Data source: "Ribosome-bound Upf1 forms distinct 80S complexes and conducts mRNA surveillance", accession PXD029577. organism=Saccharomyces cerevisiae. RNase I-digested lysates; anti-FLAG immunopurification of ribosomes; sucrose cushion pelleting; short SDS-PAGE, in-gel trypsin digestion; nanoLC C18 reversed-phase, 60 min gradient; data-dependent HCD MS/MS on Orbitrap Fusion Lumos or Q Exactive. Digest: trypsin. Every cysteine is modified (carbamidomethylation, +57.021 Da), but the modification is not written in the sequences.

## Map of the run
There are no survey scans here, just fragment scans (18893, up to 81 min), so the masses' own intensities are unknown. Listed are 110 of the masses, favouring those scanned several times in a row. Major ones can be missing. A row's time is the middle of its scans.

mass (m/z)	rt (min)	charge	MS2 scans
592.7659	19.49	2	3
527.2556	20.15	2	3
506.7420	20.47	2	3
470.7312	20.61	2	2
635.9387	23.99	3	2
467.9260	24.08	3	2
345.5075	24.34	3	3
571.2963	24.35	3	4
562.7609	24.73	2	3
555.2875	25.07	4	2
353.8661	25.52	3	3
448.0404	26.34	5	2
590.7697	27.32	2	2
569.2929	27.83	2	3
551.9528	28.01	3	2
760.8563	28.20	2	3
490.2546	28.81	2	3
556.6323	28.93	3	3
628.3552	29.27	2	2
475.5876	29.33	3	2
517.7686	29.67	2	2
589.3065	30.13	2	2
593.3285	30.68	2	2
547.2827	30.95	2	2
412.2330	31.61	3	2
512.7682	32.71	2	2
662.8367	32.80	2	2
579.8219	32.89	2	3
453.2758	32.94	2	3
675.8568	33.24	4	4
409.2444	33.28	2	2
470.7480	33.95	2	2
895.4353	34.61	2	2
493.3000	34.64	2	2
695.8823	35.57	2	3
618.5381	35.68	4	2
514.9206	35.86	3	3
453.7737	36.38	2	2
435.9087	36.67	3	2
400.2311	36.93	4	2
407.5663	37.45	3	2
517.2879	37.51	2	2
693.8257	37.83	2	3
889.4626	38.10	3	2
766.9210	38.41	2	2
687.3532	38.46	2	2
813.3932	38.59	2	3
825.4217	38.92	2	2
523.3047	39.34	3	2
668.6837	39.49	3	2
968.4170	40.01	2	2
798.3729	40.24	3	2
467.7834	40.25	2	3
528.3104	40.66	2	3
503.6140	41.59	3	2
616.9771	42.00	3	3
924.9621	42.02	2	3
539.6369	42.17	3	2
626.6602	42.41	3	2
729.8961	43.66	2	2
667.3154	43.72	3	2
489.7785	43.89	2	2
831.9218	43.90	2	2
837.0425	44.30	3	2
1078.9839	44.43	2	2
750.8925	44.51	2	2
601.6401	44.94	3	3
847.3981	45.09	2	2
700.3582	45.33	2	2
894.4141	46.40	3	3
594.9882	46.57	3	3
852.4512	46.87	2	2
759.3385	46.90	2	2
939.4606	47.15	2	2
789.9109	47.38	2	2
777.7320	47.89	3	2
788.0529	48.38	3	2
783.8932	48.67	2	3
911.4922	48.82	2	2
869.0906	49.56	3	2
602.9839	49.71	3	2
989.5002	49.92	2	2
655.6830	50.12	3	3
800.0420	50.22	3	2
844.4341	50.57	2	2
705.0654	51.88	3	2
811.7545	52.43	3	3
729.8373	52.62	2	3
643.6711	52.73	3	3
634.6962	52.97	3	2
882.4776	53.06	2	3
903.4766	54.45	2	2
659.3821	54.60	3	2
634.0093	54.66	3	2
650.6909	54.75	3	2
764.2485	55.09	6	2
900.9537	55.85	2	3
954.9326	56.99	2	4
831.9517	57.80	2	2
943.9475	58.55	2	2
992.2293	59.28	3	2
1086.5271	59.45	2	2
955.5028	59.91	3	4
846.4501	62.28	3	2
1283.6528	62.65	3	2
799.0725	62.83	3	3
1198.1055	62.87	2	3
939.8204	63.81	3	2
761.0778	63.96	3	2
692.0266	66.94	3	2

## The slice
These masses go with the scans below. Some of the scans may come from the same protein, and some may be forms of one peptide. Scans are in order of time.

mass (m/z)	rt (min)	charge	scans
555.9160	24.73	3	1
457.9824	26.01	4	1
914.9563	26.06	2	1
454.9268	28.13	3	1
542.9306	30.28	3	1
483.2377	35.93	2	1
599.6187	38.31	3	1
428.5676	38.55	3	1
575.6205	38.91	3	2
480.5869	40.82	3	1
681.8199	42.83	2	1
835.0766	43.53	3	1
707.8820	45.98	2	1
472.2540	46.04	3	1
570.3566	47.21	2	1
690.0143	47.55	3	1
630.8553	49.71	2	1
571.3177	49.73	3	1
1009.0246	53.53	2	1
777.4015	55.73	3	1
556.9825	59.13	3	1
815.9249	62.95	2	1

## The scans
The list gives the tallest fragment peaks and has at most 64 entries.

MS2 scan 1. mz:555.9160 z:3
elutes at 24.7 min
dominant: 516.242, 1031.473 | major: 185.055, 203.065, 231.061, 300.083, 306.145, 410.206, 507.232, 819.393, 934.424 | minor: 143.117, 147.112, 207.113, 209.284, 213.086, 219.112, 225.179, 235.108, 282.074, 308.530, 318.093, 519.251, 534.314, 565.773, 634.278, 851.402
Identified fragments:
203.065 → a(2)
207.113 → int SF-CO
213.086 → int PD
219.112 → int FA
231.061 → b(2)
235.108 → int SF
300.083 → b(3)-H2O
306.145 → int SFA
318.093 → b(3)
410.206 → y(7)²⁺
507.232 → y(9)-H2O²⁺
516.242 → y(9)²⁺
519.251 → y(4)
565.773 → y(10)²⁺
634.278 → y(5)
819.393 → y(7)
934.424 → y(8)
1031.473 → y(9)
Proposed peptides:
* DDSFAVPDGKDENTR: 0.99
Source protein: Dicarboxylic amino acid permease (DIP5, P53388)

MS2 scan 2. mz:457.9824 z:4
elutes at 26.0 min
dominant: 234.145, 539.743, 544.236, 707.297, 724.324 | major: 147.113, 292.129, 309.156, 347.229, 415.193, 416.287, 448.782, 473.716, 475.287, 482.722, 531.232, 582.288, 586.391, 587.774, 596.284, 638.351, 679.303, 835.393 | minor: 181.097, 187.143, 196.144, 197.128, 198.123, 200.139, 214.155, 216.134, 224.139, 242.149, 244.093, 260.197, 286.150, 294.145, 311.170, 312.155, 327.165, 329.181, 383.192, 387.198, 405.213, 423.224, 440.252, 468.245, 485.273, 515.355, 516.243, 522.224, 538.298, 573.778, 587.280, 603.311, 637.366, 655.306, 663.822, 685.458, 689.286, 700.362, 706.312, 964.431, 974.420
Identified fragments:
147.113 → y(1)
214.155 → int QL-CO
216.134 → y(2)-H2O
234.145 → y(2)
242.149 → int QL
244.093 → int EN
286.150 → b(2)
292.129 → int YQ
311.170 → int QLS-H2O
329.181 → int QLS
347.229 → y(3)
387.198 → a(3)
405.213 → int LYQ
415.193 → b(3)
473.716 → b(7)-H2O²⁺
475.287 → y(4)
482.722 → b(7)²⁺
485.273 → int KENL
516.243 → a(4)
531.232 → b(8)-NH3²⁺
539.743 → b(8)²⁺
544.236 → b(4)
587.280 → b(9)-H2O²⁺
587.774 → b(9)-NH3²⁺
596.284 → b(9)²⁺
638.351 → y(5)
679.303 → a(5)
689.286 → b(5)-H2O
707.297 → b(5)
835.393 → b(6)
964.431 → b(7)
Proposed peptides:
* REEEYKENLYQLSK: 0.99
Source protein: Ribosome assembly factor MRT4 (MRT4, P33201)

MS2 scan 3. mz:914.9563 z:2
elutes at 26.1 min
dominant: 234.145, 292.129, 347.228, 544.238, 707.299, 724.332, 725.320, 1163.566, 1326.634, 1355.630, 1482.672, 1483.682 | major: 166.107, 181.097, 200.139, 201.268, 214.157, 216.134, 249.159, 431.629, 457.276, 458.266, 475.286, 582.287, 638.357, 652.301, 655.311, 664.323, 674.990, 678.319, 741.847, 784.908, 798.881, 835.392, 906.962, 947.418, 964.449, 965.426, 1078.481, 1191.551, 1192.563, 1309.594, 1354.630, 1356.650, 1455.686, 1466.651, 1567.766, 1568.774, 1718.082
Same neutral mass as scan 2, in a different charge state and at about the same time. Shared peaks include scan 2's b(4), b(5), b(6), b(7), y(2), y(3), y(4) and y(5).
Identified fragments:
216.134 → y(2)-H2O
234.145 → y(2)
347.228 → y(3)
457.276 → y(4)-H2O
458.266 → y(4)-NH3
475.286 → y(4)
544.238 → b(4)
638.357 → y(5)
707.299 → b(5)
741.847 → b(11)²⁺
835.392 → b(6)
947.418 → b(7)-NH3
964.449 → b(7)
1078.481 → b(8)
1163.566 → a(9)
1191.551 → b(9)
1192.563 → b(9) M+1
1326.634 → a(10)
1354.630 → b(10)
1482.672 → b(11)
1483.682 → b(11) M+1
Proposed peptides:
* REEEYKENLYQLSK: 0.99
Source protein: Ribosome assembly factor MRT4 (MRT4, P33201)

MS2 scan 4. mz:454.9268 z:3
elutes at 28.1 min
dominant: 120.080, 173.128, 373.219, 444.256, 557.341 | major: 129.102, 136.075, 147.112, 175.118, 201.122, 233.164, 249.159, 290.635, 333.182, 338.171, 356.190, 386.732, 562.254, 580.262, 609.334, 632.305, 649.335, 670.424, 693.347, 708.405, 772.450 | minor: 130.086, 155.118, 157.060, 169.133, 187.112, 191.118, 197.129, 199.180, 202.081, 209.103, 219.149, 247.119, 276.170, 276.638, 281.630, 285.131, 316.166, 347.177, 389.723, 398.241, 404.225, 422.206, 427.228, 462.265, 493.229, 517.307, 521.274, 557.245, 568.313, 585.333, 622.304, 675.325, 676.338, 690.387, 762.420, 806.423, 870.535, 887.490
Identified fragments:
120.080 → imm(F)
173.128 → int SL-CO
175.118 → y(1)
187.112 → y(3)²⁺
201.122 → int SL
209.103 → b(2)
247.119 → b(4)²⁺
276.170 → y(2)
281.630 → b(5)-H2O²⁺
290.635 → b(5)²⁺
338.171 → b(6)-H2O²⁺
347.177 → b(6)²⁺
356.190 → y(3)-NH3
373.219 → y(3)
427.228 → y(4)-NH3
444.256 → y(4)
493.229 → b(4)
557.341 → y(5)
562.254 → b(5)-H2O
580.262 → b(5)
670.424 → y(6)
693.347 → b(6)
806.423 → b(7)
870.535 → y(8)
Proposed peptides:
* AHFHSLIIAPTR: 0.99
Source protein: ATP-dependent rRNA helicase SPB4 (SPB4, P25808)

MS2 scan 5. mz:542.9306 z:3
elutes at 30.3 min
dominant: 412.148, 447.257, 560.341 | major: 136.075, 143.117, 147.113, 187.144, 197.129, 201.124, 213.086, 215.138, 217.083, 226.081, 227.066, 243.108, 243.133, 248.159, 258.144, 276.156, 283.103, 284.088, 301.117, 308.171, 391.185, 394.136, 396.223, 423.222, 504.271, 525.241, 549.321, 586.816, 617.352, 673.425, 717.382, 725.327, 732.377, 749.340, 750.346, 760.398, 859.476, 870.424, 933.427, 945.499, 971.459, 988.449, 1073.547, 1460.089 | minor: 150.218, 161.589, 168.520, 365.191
Identified fragments:
143.117 → a(2)
147.113 → y(1)
258.144 → y(2)-H2O
276.156 → y(2)
308.171 → b(3)
391.185 → y(3)
504.271 → y(4)
549.321 → b(5)
617.352 → y(5)
732.377 → y(6)
Proposed peptides:
* LGHIQEGCDILDEK: 0.99
Source protein: IML2-like protein YKR018C (YKR018C, P36114) (or a close relative)

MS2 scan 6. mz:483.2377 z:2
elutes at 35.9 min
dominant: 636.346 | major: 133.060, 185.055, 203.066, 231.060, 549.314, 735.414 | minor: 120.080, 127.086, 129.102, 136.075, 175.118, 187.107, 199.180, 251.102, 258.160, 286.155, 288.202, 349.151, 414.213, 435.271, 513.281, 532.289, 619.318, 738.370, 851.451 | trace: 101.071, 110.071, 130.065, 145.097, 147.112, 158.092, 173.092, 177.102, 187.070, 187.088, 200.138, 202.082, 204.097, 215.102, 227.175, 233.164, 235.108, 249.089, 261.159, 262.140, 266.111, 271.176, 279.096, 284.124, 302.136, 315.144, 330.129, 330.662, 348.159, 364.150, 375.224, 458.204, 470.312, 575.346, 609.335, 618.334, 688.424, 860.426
Identified fragments:
120.080 → imm(F)
158.092 → y(1)-NH3
175.118 → y(1)
187.107 → int VS
202.082 → int SN
203.066 → a(2)
215.102 → int DV
231.060 → b(2)
233.164 → int FL-CO
261.159 → int FL
271.176 → y(2)-NH3
288.202 → y(2)
302.136 → a(3)
330.129 → b(3)
349.151 → int SNF
435.271 → y(3)
532.289 → y(4)-NH3
549.314 → y(4)
618.334 → y(5)-H2O
619.318 → y(5)-NH3
636.346 → y(5)
735.414 → y(6)
Proposed peptides:
* DDVSNFLR: 0.99
Source protein: ATP-dependent rRNA helicase SPB4 (SPB4, P25808)

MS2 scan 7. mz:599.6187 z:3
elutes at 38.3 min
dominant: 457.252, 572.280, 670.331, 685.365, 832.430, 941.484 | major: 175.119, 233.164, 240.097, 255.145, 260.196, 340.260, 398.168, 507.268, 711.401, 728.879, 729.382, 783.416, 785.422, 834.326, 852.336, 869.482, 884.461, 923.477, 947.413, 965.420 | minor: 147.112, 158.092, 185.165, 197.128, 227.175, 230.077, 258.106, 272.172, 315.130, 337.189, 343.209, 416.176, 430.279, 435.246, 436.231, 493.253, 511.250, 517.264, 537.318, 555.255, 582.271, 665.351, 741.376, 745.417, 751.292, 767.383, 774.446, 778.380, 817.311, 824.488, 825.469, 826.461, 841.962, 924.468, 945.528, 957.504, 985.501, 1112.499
Identified fragments:
158.092 → y(1)-NH3
175.119 → y(1)
230.077 → b(2)
255.145 → y(2)-NH3
272.172 → y(2)
343.209 → y(3)
398.168 → int DNAP
457.252 → y(4)
555.255 → y(5)-NH3
572.280 → y(5)
685.365 → y(6)
751.292 → b(6)
832.430 → y(7)
834.326 → b(7)-H2O
852.336 → b(7)
945.528 → y(8)
947.413 → b(8)-H2O
965.420 → b(8)
1112.499 → b(9)
Proposed peptides:
* DNDDKYTIFIDNAPR: 0.99
Source protein: Tricalbin-2 (TCB2, P48231)

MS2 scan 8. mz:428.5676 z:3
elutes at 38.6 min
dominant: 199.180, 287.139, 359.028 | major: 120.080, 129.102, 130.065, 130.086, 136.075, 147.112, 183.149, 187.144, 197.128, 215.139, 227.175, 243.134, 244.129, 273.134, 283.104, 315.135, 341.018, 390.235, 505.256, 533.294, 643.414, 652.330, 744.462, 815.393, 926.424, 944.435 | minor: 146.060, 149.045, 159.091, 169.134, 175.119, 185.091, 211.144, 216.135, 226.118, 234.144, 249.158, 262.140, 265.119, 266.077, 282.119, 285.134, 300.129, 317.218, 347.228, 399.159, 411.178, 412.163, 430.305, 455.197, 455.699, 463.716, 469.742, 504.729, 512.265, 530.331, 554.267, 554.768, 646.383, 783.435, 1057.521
Identified fragments:
120.080 → imm(F)
129.102 → y(1)-H2O
130.086 → y(1)-NH3
136.075 → imm(Y)
147.112 → y(1)
199.180 → a(2)
227.175 → b(2)
244.129 → y(2)-H2O
262.140 → y(2)
390.235 → y(3)
463.716 → y(7)-H2O²⁺
505.256 → y(4)
652.330 → y(5)
815.393 → y(6)
926.424 → y(7)-H2O
944.435 → y(7)
1057.521 → y(8)
Proposed peptides:
* ILLEYFDKDK: 0.99
Source protein: AP-3 complex subunit mu (APM3, P38153)

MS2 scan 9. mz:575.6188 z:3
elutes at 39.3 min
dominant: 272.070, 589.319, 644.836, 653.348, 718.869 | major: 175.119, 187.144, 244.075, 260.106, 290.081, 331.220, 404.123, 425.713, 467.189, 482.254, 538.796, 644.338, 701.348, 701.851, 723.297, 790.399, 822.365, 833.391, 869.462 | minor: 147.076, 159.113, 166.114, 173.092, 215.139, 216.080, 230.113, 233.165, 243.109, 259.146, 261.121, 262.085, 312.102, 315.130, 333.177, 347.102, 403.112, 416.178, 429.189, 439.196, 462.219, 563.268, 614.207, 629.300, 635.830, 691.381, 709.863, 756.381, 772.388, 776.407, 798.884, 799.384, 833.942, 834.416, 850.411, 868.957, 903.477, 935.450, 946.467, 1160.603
Identified fragments:
187.144 → a(2)
215.139 → b(2)
333.177 → y(3)
462.219 → y(4)
563.268 → y(5)
723.297 → y(6)
772.388 → b(7)-H2O
790.399 → b(7)
822.365 → y(7)
903.477 → b(8)
935.450 → y(8)
Proposed peptides:
* ITIDSPYLVCTEGEK: 0.90
Source protein: Ribosome assembly factor MRT4 (MRT4, P33201)

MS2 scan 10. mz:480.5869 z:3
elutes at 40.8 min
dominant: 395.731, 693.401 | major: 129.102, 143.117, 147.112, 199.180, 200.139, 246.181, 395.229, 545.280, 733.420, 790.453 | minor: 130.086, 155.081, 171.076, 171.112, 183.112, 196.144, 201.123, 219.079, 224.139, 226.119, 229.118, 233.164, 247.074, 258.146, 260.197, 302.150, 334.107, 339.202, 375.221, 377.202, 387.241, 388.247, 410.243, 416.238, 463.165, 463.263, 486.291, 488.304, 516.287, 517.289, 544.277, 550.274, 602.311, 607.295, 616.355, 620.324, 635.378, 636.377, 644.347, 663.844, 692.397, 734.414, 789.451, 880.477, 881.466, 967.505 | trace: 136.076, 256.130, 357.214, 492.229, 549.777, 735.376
Identified fragments:
129.102 → y(1)-H2O
130.086 → y(1)-NH3
147.112 → y(1)
199.180 → a(2)
258.146 → y(2)-H2O
302.150 → y(5)-NH3²⁺
377.202 → y(3)
492.229 → y(4)
549.777 → y(9)²⁺
550.274 → y(9)²⁺ M+1
602.311 → y(5)-H2O
607.295 → y(10)²⁺
620.324 → y(5)
880.477 → y(7)
967.505 → y(8)
Proposed peptides:
* LLDMSFIKDTEK: 0.99
Source protein: ATP-dependent rRNA helicase SPB4 (SPB4, P25808)
Probably mixed in: GLPGFIEVK [z=2] - b(2) 171.112, y(2) 246.181, y(3) 375.221, y(4) 488.304, y(5) 635.378, y(6) 692.397, y(7) 789.451

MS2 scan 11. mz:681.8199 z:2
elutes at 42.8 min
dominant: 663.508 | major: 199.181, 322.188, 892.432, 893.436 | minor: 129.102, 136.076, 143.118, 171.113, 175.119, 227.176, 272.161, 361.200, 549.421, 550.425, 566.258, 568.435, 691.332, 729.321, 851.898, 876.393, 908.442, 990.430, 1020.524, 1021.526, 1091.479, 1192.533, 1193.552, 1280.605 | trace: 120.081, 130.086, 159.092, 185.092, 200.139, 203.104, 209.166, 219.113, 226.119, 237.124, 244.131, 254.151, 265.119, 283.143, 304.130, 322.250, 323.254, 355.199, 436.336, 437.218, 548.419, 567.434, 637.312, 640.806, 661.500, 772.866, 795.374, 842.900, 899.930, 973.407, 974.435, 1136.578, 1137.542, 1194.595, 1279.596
Identified fragments:
120.081 → imm(F)
136.076 → imm(Y)
143.118 → a(2)
171.113 → b(2)
175.119 → y(1)
254.151 → b(3)-H2O
272.161 → b(3)
322.188 → y(2)
355.199 → b(4)-H2O
437.218 → y(3)
566.258 → y(4)
729.321 → y(5)
876.393 → y(6)
973.407 → y(7)-NH3
990.430 → y(7)
1091.479 → y(8)
1192.533 → y(9)
Proposed peptides:
* GITTNFYEDFR: 0.99
Source protein: ATP-dependent rRNA helicase SPB4 (SPB4, P25808)

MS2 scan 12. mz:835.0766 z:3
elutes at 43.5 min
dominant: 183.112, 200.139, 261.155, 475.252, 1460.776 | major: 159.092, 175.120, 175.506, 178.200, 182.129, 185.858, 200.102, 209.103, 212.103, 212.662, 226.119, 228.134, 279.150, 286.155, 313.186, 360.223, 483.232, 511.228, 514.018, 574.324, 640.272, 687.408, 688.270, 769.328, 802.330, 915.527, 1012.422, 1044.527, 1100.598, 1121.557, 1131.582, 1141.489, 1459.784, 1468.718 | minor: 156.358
Identified fragments:
159.092 → imm(W)
200.139 → a(2)
228.134 → b(2)
261.155 → y(2)
279.150 → y(5)-NH3²⁺
360.223 → y(3)
475.252 → y(4)
511.228 → b(5)-NH3
574.324 → y(5)
640.272 → b(6)-NH3
687.408 → y(6)
769.328 → b(7)-NH3
915.527 → y(8)
1012.422 → b(9)-NH3
1131.582 → y(10)
1141.489 → b(10)-NH3
Proposed peptides:
* QVGGWEEKDELTSEDLLVDVNK: 0.90
Source protein: Tricalbin-2 (TCB2, P48231)

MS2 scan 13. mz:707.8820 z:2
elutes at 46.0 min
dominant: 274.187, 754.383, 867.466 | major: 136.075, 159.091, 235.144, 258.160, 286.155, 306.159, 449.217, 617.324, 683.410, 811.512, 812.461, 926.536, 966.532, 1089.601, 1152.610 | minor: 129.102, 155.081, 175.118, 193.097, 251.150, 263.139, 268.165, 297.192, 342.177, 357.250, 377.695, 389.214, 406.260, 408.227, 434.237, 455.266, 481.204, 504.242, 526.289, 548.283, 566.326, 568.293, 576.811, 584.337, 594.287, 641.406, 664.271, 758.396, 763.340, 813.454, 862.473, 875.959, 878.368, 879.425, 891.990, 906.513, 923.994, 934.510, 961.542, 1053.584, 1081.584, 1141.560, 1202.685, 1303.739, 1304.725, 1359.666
Identified fragments:
136.075 → imm(Y)
159.091 → imm(W)
175.118 → y(1)
235.144 → a(2)
251.150 → int LH
258.160 → int VW-CO
263.139 → b(2)
274.187 → y(2)
286.155 → int VW
377.695 → y(6)²⁺
389.214 → y(3)
434.237 → y(7)²⁺
449.217 → b(3)
481.204 → int HLDD
504.242 → y(4)
548.283 → b(4)
568.293 → y(9)-NH3²⁺
576.811 → y(9)²⁺
617.324 → y(5)
754.383 → y(6)
867.466 → y(7)
966.532 → y(8)
1141.560 → b(9)
1152.610 → y(9)
Proposed peptides:
* YVWVLHLDDVR: 0.90
Source protein: Ribosome assembly factor MRT4 (MRT4, P33201)

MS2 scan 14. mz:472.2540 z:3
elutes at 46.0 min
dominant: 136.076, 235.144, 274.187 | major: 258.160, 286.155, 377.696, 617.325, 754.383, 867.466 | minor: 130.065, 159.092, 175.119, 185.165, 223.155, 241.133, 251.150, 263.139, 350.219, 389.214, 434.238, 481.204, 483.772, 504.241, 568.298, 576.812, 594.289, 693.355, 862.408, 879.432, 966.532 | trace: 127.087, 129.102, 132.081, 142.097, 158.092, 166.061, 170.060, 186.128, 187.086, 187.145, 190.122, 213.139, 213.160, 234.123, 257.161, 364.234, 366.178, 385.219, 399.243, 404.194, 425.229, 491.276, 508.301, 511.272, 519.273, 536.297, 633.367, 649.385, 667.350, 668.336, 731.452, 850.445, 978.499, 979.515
Same neutral mass as scan 13, in a different charge state and at about the same time. Shared peaks include that scan's y(4), y(5), y(6), y(6)²⁺, y(7), y(7)²⁺, y(8) and y(9)²⁺.
Identified fragments:
136.076 → imm(Y)
158.092 → y(1)-NH3
159.092 → imm(W)
175.119 → y(1)
185.165 → int VL-CO
213.160 → int VL
223.155 → int LH-CO
235.144 → a(2)
251.150 → int LH
257.161 → y(2)-NH3
258.160 → int VW-CO
263.139 → b(2)
274.187 → y(2)
286.155 → int VW
350.219 → int VLH
364.234 → int LHL
366.178 → int HLD
377.696 → y(6)²⁺
389.214 → y(3)
425.229 → y(7)-H2O²⁺
434.238 → y(7)²⁺
481.204 → int HLDD
483.772 → y(8)²⁺
504.241 → y(4)
536.297 → int WVLH
568.298 → y(9)-NH3²⁺
576.812 → y(9)²⁺
617.325 → y(5)
754.383 → y(6)
850.445 → y(7)-NH3
867.466 → y(7)
966.532 → y(8)
Proposed peptides:
* YVWVLHLDDVR: 0.99
Source protein: Ribosome assembly factor MRT4 (MRT4, P33201)

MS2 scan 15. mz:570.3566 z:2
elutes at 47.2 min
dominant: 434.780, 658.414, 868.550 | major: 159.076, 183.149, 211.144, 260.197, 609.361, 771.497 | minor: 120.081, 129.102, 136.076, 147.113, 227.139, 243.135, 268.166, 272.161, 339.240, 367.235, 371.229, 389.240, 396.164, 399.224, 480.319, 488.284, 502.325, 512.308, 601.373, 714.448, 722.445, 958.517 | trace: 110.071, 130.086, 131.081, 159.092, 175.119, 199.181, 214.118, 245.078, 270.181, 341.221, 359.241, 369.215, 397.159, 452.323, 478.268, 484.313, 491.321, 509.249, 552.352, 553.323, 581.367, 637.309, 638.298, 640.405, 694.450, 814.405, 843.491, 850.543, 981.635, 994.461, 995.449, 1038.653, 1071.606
Identified fragments:
129.102 → y(1)-H2O
130.086 → y(1)-NH3
131.081 → a(2)
147.113 → y(1)
159.076 → b(2)
183.149 → int LP-CO
211.144 → int LP
243.135 → int LE
260.197 → y(2)
268.166 → int GLP
270.181 → int IGV
272.161 → b(3)
341.221 → a(4)
367.235 → int PIGV
369.215 → b(4)
371.229 → y(3)-H2O
389.240 → y(3)
399.224 → int GVLE
434.780 → y(8)²⁺
480.319 → int PIGVL
484.313 → y(4)-H2O
491.321 → y(9)²⁺
502.325 → y(4)
609.361 → int PIGVLE
640.405 → y(6)-H2O
658.414 → y(6)
771.497 → y(7)
850.543 → y(8)-H2O
868.550 → y(8)
981.635 → y(9)
1038.653 → y(10)
Proposed peptides:
* TGLPIGVLEIK: 0.99
Source protein: Tricalbin-2 (TCB2, P48231)

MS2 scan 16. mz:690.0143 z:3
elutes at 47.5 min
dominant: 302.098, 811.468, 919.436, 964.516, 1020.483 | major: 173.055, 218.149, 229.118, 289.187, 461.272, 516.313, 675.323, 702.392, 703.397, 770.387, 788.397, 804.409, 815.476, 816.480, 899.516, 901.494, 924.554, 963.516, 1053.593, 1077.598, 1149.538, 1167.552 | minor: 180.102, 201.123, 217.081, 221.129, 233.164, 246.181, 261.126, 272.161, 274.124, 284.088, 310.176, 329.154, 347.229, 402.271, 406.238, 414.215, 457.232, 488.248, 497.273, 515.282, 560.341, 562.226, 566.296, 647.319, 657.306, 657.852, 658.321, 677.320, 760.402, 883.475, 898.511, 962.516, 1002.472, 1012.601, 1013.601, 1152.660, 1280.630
Identified fragments:
246.181 → y(2)
272.161 → y(5)-NH3²⁺
274.124 → b(2)
347.229 → y(3)
461.272 → y(4)
560.341 → y(5)
657.306 → b(7)-H2O
760.402 → a(8)
770.387 → b(8)-H2O
788.397 → b(8)
804.409 → y(7)
883.475 → b(9)-H2O
919.436 → y(8)
1002.472 → y(9)-H2O
1020.483 → y(9)
1149.538 → y(10)-H2O
1167.552 → y(10)
1280.630 → y(11)
Proposed peptides:
* LCSGVTGLLFTDEDVNTVK: 0.99
Source protein: Ribosome assembly factor MRT4 (MRT4, P33201)

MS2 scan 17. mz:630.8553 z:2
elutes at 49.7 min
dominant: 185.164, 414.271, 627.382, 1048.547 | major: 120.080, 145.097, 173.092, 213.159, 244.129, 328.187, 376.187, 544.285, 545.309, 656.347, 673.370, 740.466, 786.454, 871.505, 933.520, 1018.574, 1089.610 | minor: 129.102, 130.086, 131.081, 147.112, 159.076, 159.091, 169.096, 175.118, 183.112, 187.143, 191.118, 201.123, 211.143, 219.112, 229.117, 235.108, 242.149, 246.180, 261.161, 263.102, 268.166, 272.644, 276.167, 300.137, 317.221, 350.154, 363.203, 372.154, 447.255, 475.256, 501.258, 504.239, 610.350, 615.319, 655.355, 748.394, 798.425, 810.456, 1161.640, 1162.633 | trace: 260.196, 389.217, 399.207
Identified fragments:
120.080 → imm(F)
129.102 → y(1)-H2O
130.086 → y(1)-NH3
147.112 → y(1)
169.096 → int PA
185.164 → a(2)
201.123 → int LD-CO
213.159 → b(2)
229.117 → int LD
235.108 → int DF-CO
242.149 → int LQ
246.180 → y(2)
261.161 → int FL
263.102 → int DF
268.166 → int PAV
300.137 → int MPA
317.221 → y(3)
328.187 → b(3)
376.187 → int LDF
389.217 → int FLQ
399.207 → int MPAV
414.271 → y(4)
475.256 → b(4)
545.309 → y(5)
656.347 → y(6)-NH3
673.370 → y(6)
786.454 → y(7)
933.520 → y(8)
1048.547 → y(9)
1161.640 → y(10)
1162.633 → y(10) M+1
Proposed peptides:
* VLDFLQMPAVK: 0.99
Source protein: ATP-dependent rRNA helicase SPB4 (SPB4, P25808)

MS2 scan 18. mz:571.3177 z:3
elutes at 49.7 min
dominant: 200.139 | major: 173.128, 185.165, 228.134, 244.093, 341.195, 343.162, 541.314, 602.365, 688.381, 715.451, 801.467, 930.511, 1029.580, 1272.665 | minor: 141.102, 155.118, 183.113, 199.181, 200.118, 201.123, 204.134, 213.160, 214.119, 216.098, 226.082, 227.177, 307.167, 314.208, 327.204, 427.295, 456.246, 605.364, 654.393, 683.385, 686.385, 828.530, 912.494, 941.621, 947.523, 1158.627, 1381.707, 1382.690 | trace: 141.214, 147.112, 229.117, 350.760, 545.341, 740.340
Identified fragments:
147.112 → y(1)
173.128 → int SL-CO
183.113 → int SL-H2O
185.165 → int LV-CO
199.181 → int IL-CO
200.139 → a(2)
201.123 → int SL
204.134 → y(2)
213.160 → int LV
214.119 → int VN
216.098 → int NE-CO
226.082 → int NE-H2O
227.177 → int IL
228.134 → b(2)
244.093 → int NE
327.204 → int LVN
341.195 → y(3)
343.162 → int VNE
456.246 → int LVNE
541.314 → y(5)
683.385 → b(6)
688.381 → y(6)
801.467 → y(7)
912.494 → y(8)-H2O
930.511 → y(8)
1029.580 → y(9)
1158.627 → y(10)
1272.665 → y(11)
Proposed peptides:
* NILVNEVEIFSLHGK: 0.99
Source protein: ATP-dependent rRNA helicase SPB4 (SPB4, P25808)

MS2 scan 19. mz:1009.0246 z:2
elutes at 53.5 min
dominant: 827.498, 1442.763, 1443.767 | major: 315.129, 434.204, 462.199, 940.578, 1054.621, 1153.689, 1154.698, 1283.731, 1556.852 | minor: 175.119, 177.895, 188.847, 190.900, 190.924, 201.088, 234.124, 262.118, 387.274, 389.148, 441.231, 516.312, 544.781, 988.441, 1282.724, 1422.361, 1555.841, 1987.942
Identified fragments:
175.119 → y(1)
201.088 → b(2)
234.124 → int NF-CO
262.118 → int NF
315.129 → b(3)
387.274 → y(3)
389.148 → int CEV
434.204 → a(4)
441.231 → int PTIE
462.199 → b(4)
516.312 → y(4)
827.498 → y(7)
940.578 → y(8)
1054.621 → y(9)
1153.689 → y(10)
1282.724 → y(11)
1442.763 → y(12)
1555.841 → y(13)
Proposed peptides:
* AENFICEVNIPTIELVR: 0.99
Source protein: Tricalbin-2 (TCB2, P48231)

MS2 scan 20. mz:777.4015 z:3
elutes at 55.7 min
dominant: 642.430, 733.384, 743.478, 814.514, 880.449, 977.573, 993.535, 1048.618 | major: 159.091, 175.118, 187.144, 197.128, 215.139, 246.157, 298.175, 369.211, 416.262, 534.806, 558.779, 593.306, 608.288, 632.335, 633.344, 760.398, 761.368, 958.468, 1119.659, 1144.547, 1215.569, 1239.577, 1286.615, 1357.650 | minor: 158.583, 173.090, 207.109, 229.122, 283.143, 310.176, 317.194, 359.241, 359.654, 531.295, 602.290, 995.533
Identified fragments:
175.118 → y(1)
187.144 → a(2)
197.128 → b(2)-H2O
215.139 → b(2)
246.157 → y(2)
298.175 → b(3)-H2O
317.194 → y(3)
369.211 → b(4)-H2O
416.262 → y(4)
531.295 → y(5)
632.335 → y(6)
733.384 → y(7)
880.449 → y(8)
993.535 → y(9)
Proposed peptides:
* TLTAFTDSLSNSVLFTTDVAAR: 0.90
Source protein: ATP-dependent rRNA helicase SPB4 (SPB4, P25808)

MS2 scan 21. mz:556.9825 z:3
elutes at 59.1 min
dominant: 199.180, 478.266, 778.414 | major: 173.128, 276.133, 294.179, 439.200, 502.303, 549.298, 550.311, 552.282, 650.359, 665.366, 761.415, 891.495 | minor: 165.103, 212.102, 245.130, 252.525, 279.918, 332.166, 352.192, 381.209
Identified fragments:
199.180 → a(2)
276.133 → int FQ
294.179 → y(2)
352.192 → y(7)-H2O²⁺
381.209 → y(3)
439.200 → int FQY
478.266 → y(4)
502.303 → b(4)
549.298 → y(5)
552.282 → int IFQY
650.359 → y(6)
665.366 → b(5)
761.415 → b(6)-NH3
778.414 → y(8)
891.495 → y(9)
Proposed peptides:
* LIFQYLLGATAPSFK: 0.99
Source protein: AP-3 complex subunit mu (APM3, P38153)

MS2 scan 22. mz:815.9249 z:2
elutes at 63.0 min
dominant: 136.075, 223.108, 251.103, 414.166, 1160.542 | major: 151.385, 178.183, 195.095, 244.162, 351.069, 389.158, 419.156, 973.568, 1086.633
Identified fragments:
136.075 → imm(Y)
223.108 → a(2)
251.103 → b(2)
414.166 → b(3)
973.568 → y(8)
1086.633 → y(9)
Proposed peptides:
* SYYMLQEILETIK: 0.90
Source protein: IML2-like protein YKR018C (YKR018C, P36114) (or a close relative)

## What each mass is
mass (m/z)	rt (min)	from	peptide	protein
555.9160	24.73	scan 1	DDSFAVPDGKDENTR	DIP5
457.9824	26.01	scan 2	REEEYKENLYQLSK	MRT4
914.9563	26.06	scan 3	REEEYKENLYQLSK	MRT4
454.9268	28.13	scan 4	AHFHSLIIAPTR	SPB4
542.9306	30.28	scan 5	LGHIQEGCDILDEK	YKR018C (or a close relative)
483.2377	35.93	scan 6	DDVSNFLR	SPB4
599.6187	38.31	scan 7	DNDDKYTIFIDNAPR	TCB2
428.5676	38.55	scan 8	ILLEYFDKDK	APM3
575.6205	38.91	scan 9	ITIDSPYLVCTEGEK	MRT4
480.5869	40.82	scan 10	LLDMSFIKDTEK	SPB4
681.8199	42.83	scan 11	GITTNFYEDFR	SPB4
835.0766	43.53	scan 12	QVGGWEEKDELTSEDLLVDVNK	TCB2
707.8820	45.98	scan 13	YVWVLHLDDVR	MRT4
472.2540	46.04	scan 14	YVWVLHLDDVR	MRT4
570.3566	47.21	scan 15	TGLPIGVLEIK	TCB2
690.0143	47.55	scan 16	LCSGVTGLLFTDEDVNTVK	MRT4
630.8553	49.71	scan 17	VLDFLQMPAVK	SPB4
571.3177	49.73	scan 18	NILVNEVEIFSLHGK	SPB4
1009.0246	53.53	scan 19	AENFICEVNIPTIELVR	TCB2
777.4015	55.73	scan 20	TLTAFTDSLSNSVLFTTDVAAR	SPB4
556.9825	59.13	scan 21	LIFQYLLGATAPSFK	APM3
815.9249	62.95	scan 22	SYYMLQEILETIK	YKR018C (or a close relative)

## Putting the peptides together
- Scans 2, 3, 9, 13, 14 and 16: 4 peptides of Ribosome assembly factor MRT4 (MRT4, P33201). These scans cover residues 39-49, 81-113 and 180-194 of its 236 residues.
- Scans 4, 6, 10, 11, 17, 18 and 20: 7 peptides of ATP-dependent rRNA helicase SPB4 (SPB4, P25808). These scans cover residues 82-93, 132-139, 152-162, 177-188, 288-302, 311-332 and 402-412 of its 606 residues.
- Scans 5 and 22: 2 peptides of IML2-like protein YKR018C (YKR018C, P36114). These scans cover residues 161-173 and 629-642 of its 725 residues. Each could also come from a close relative.
- Scans 7, 12, 15 and 19: 4 peptides of Tricalbin-2 (TCB2, P48231). These scans cover residues 62-83, 373-383, 743-757 and 924-940 of its 1178 residues.
- Scans 8 and 21: 2 peptides of AP-3 complex subunit mu (APM3, P38153). These scans cover residues 14-28 and 99-108 of its 483 residues.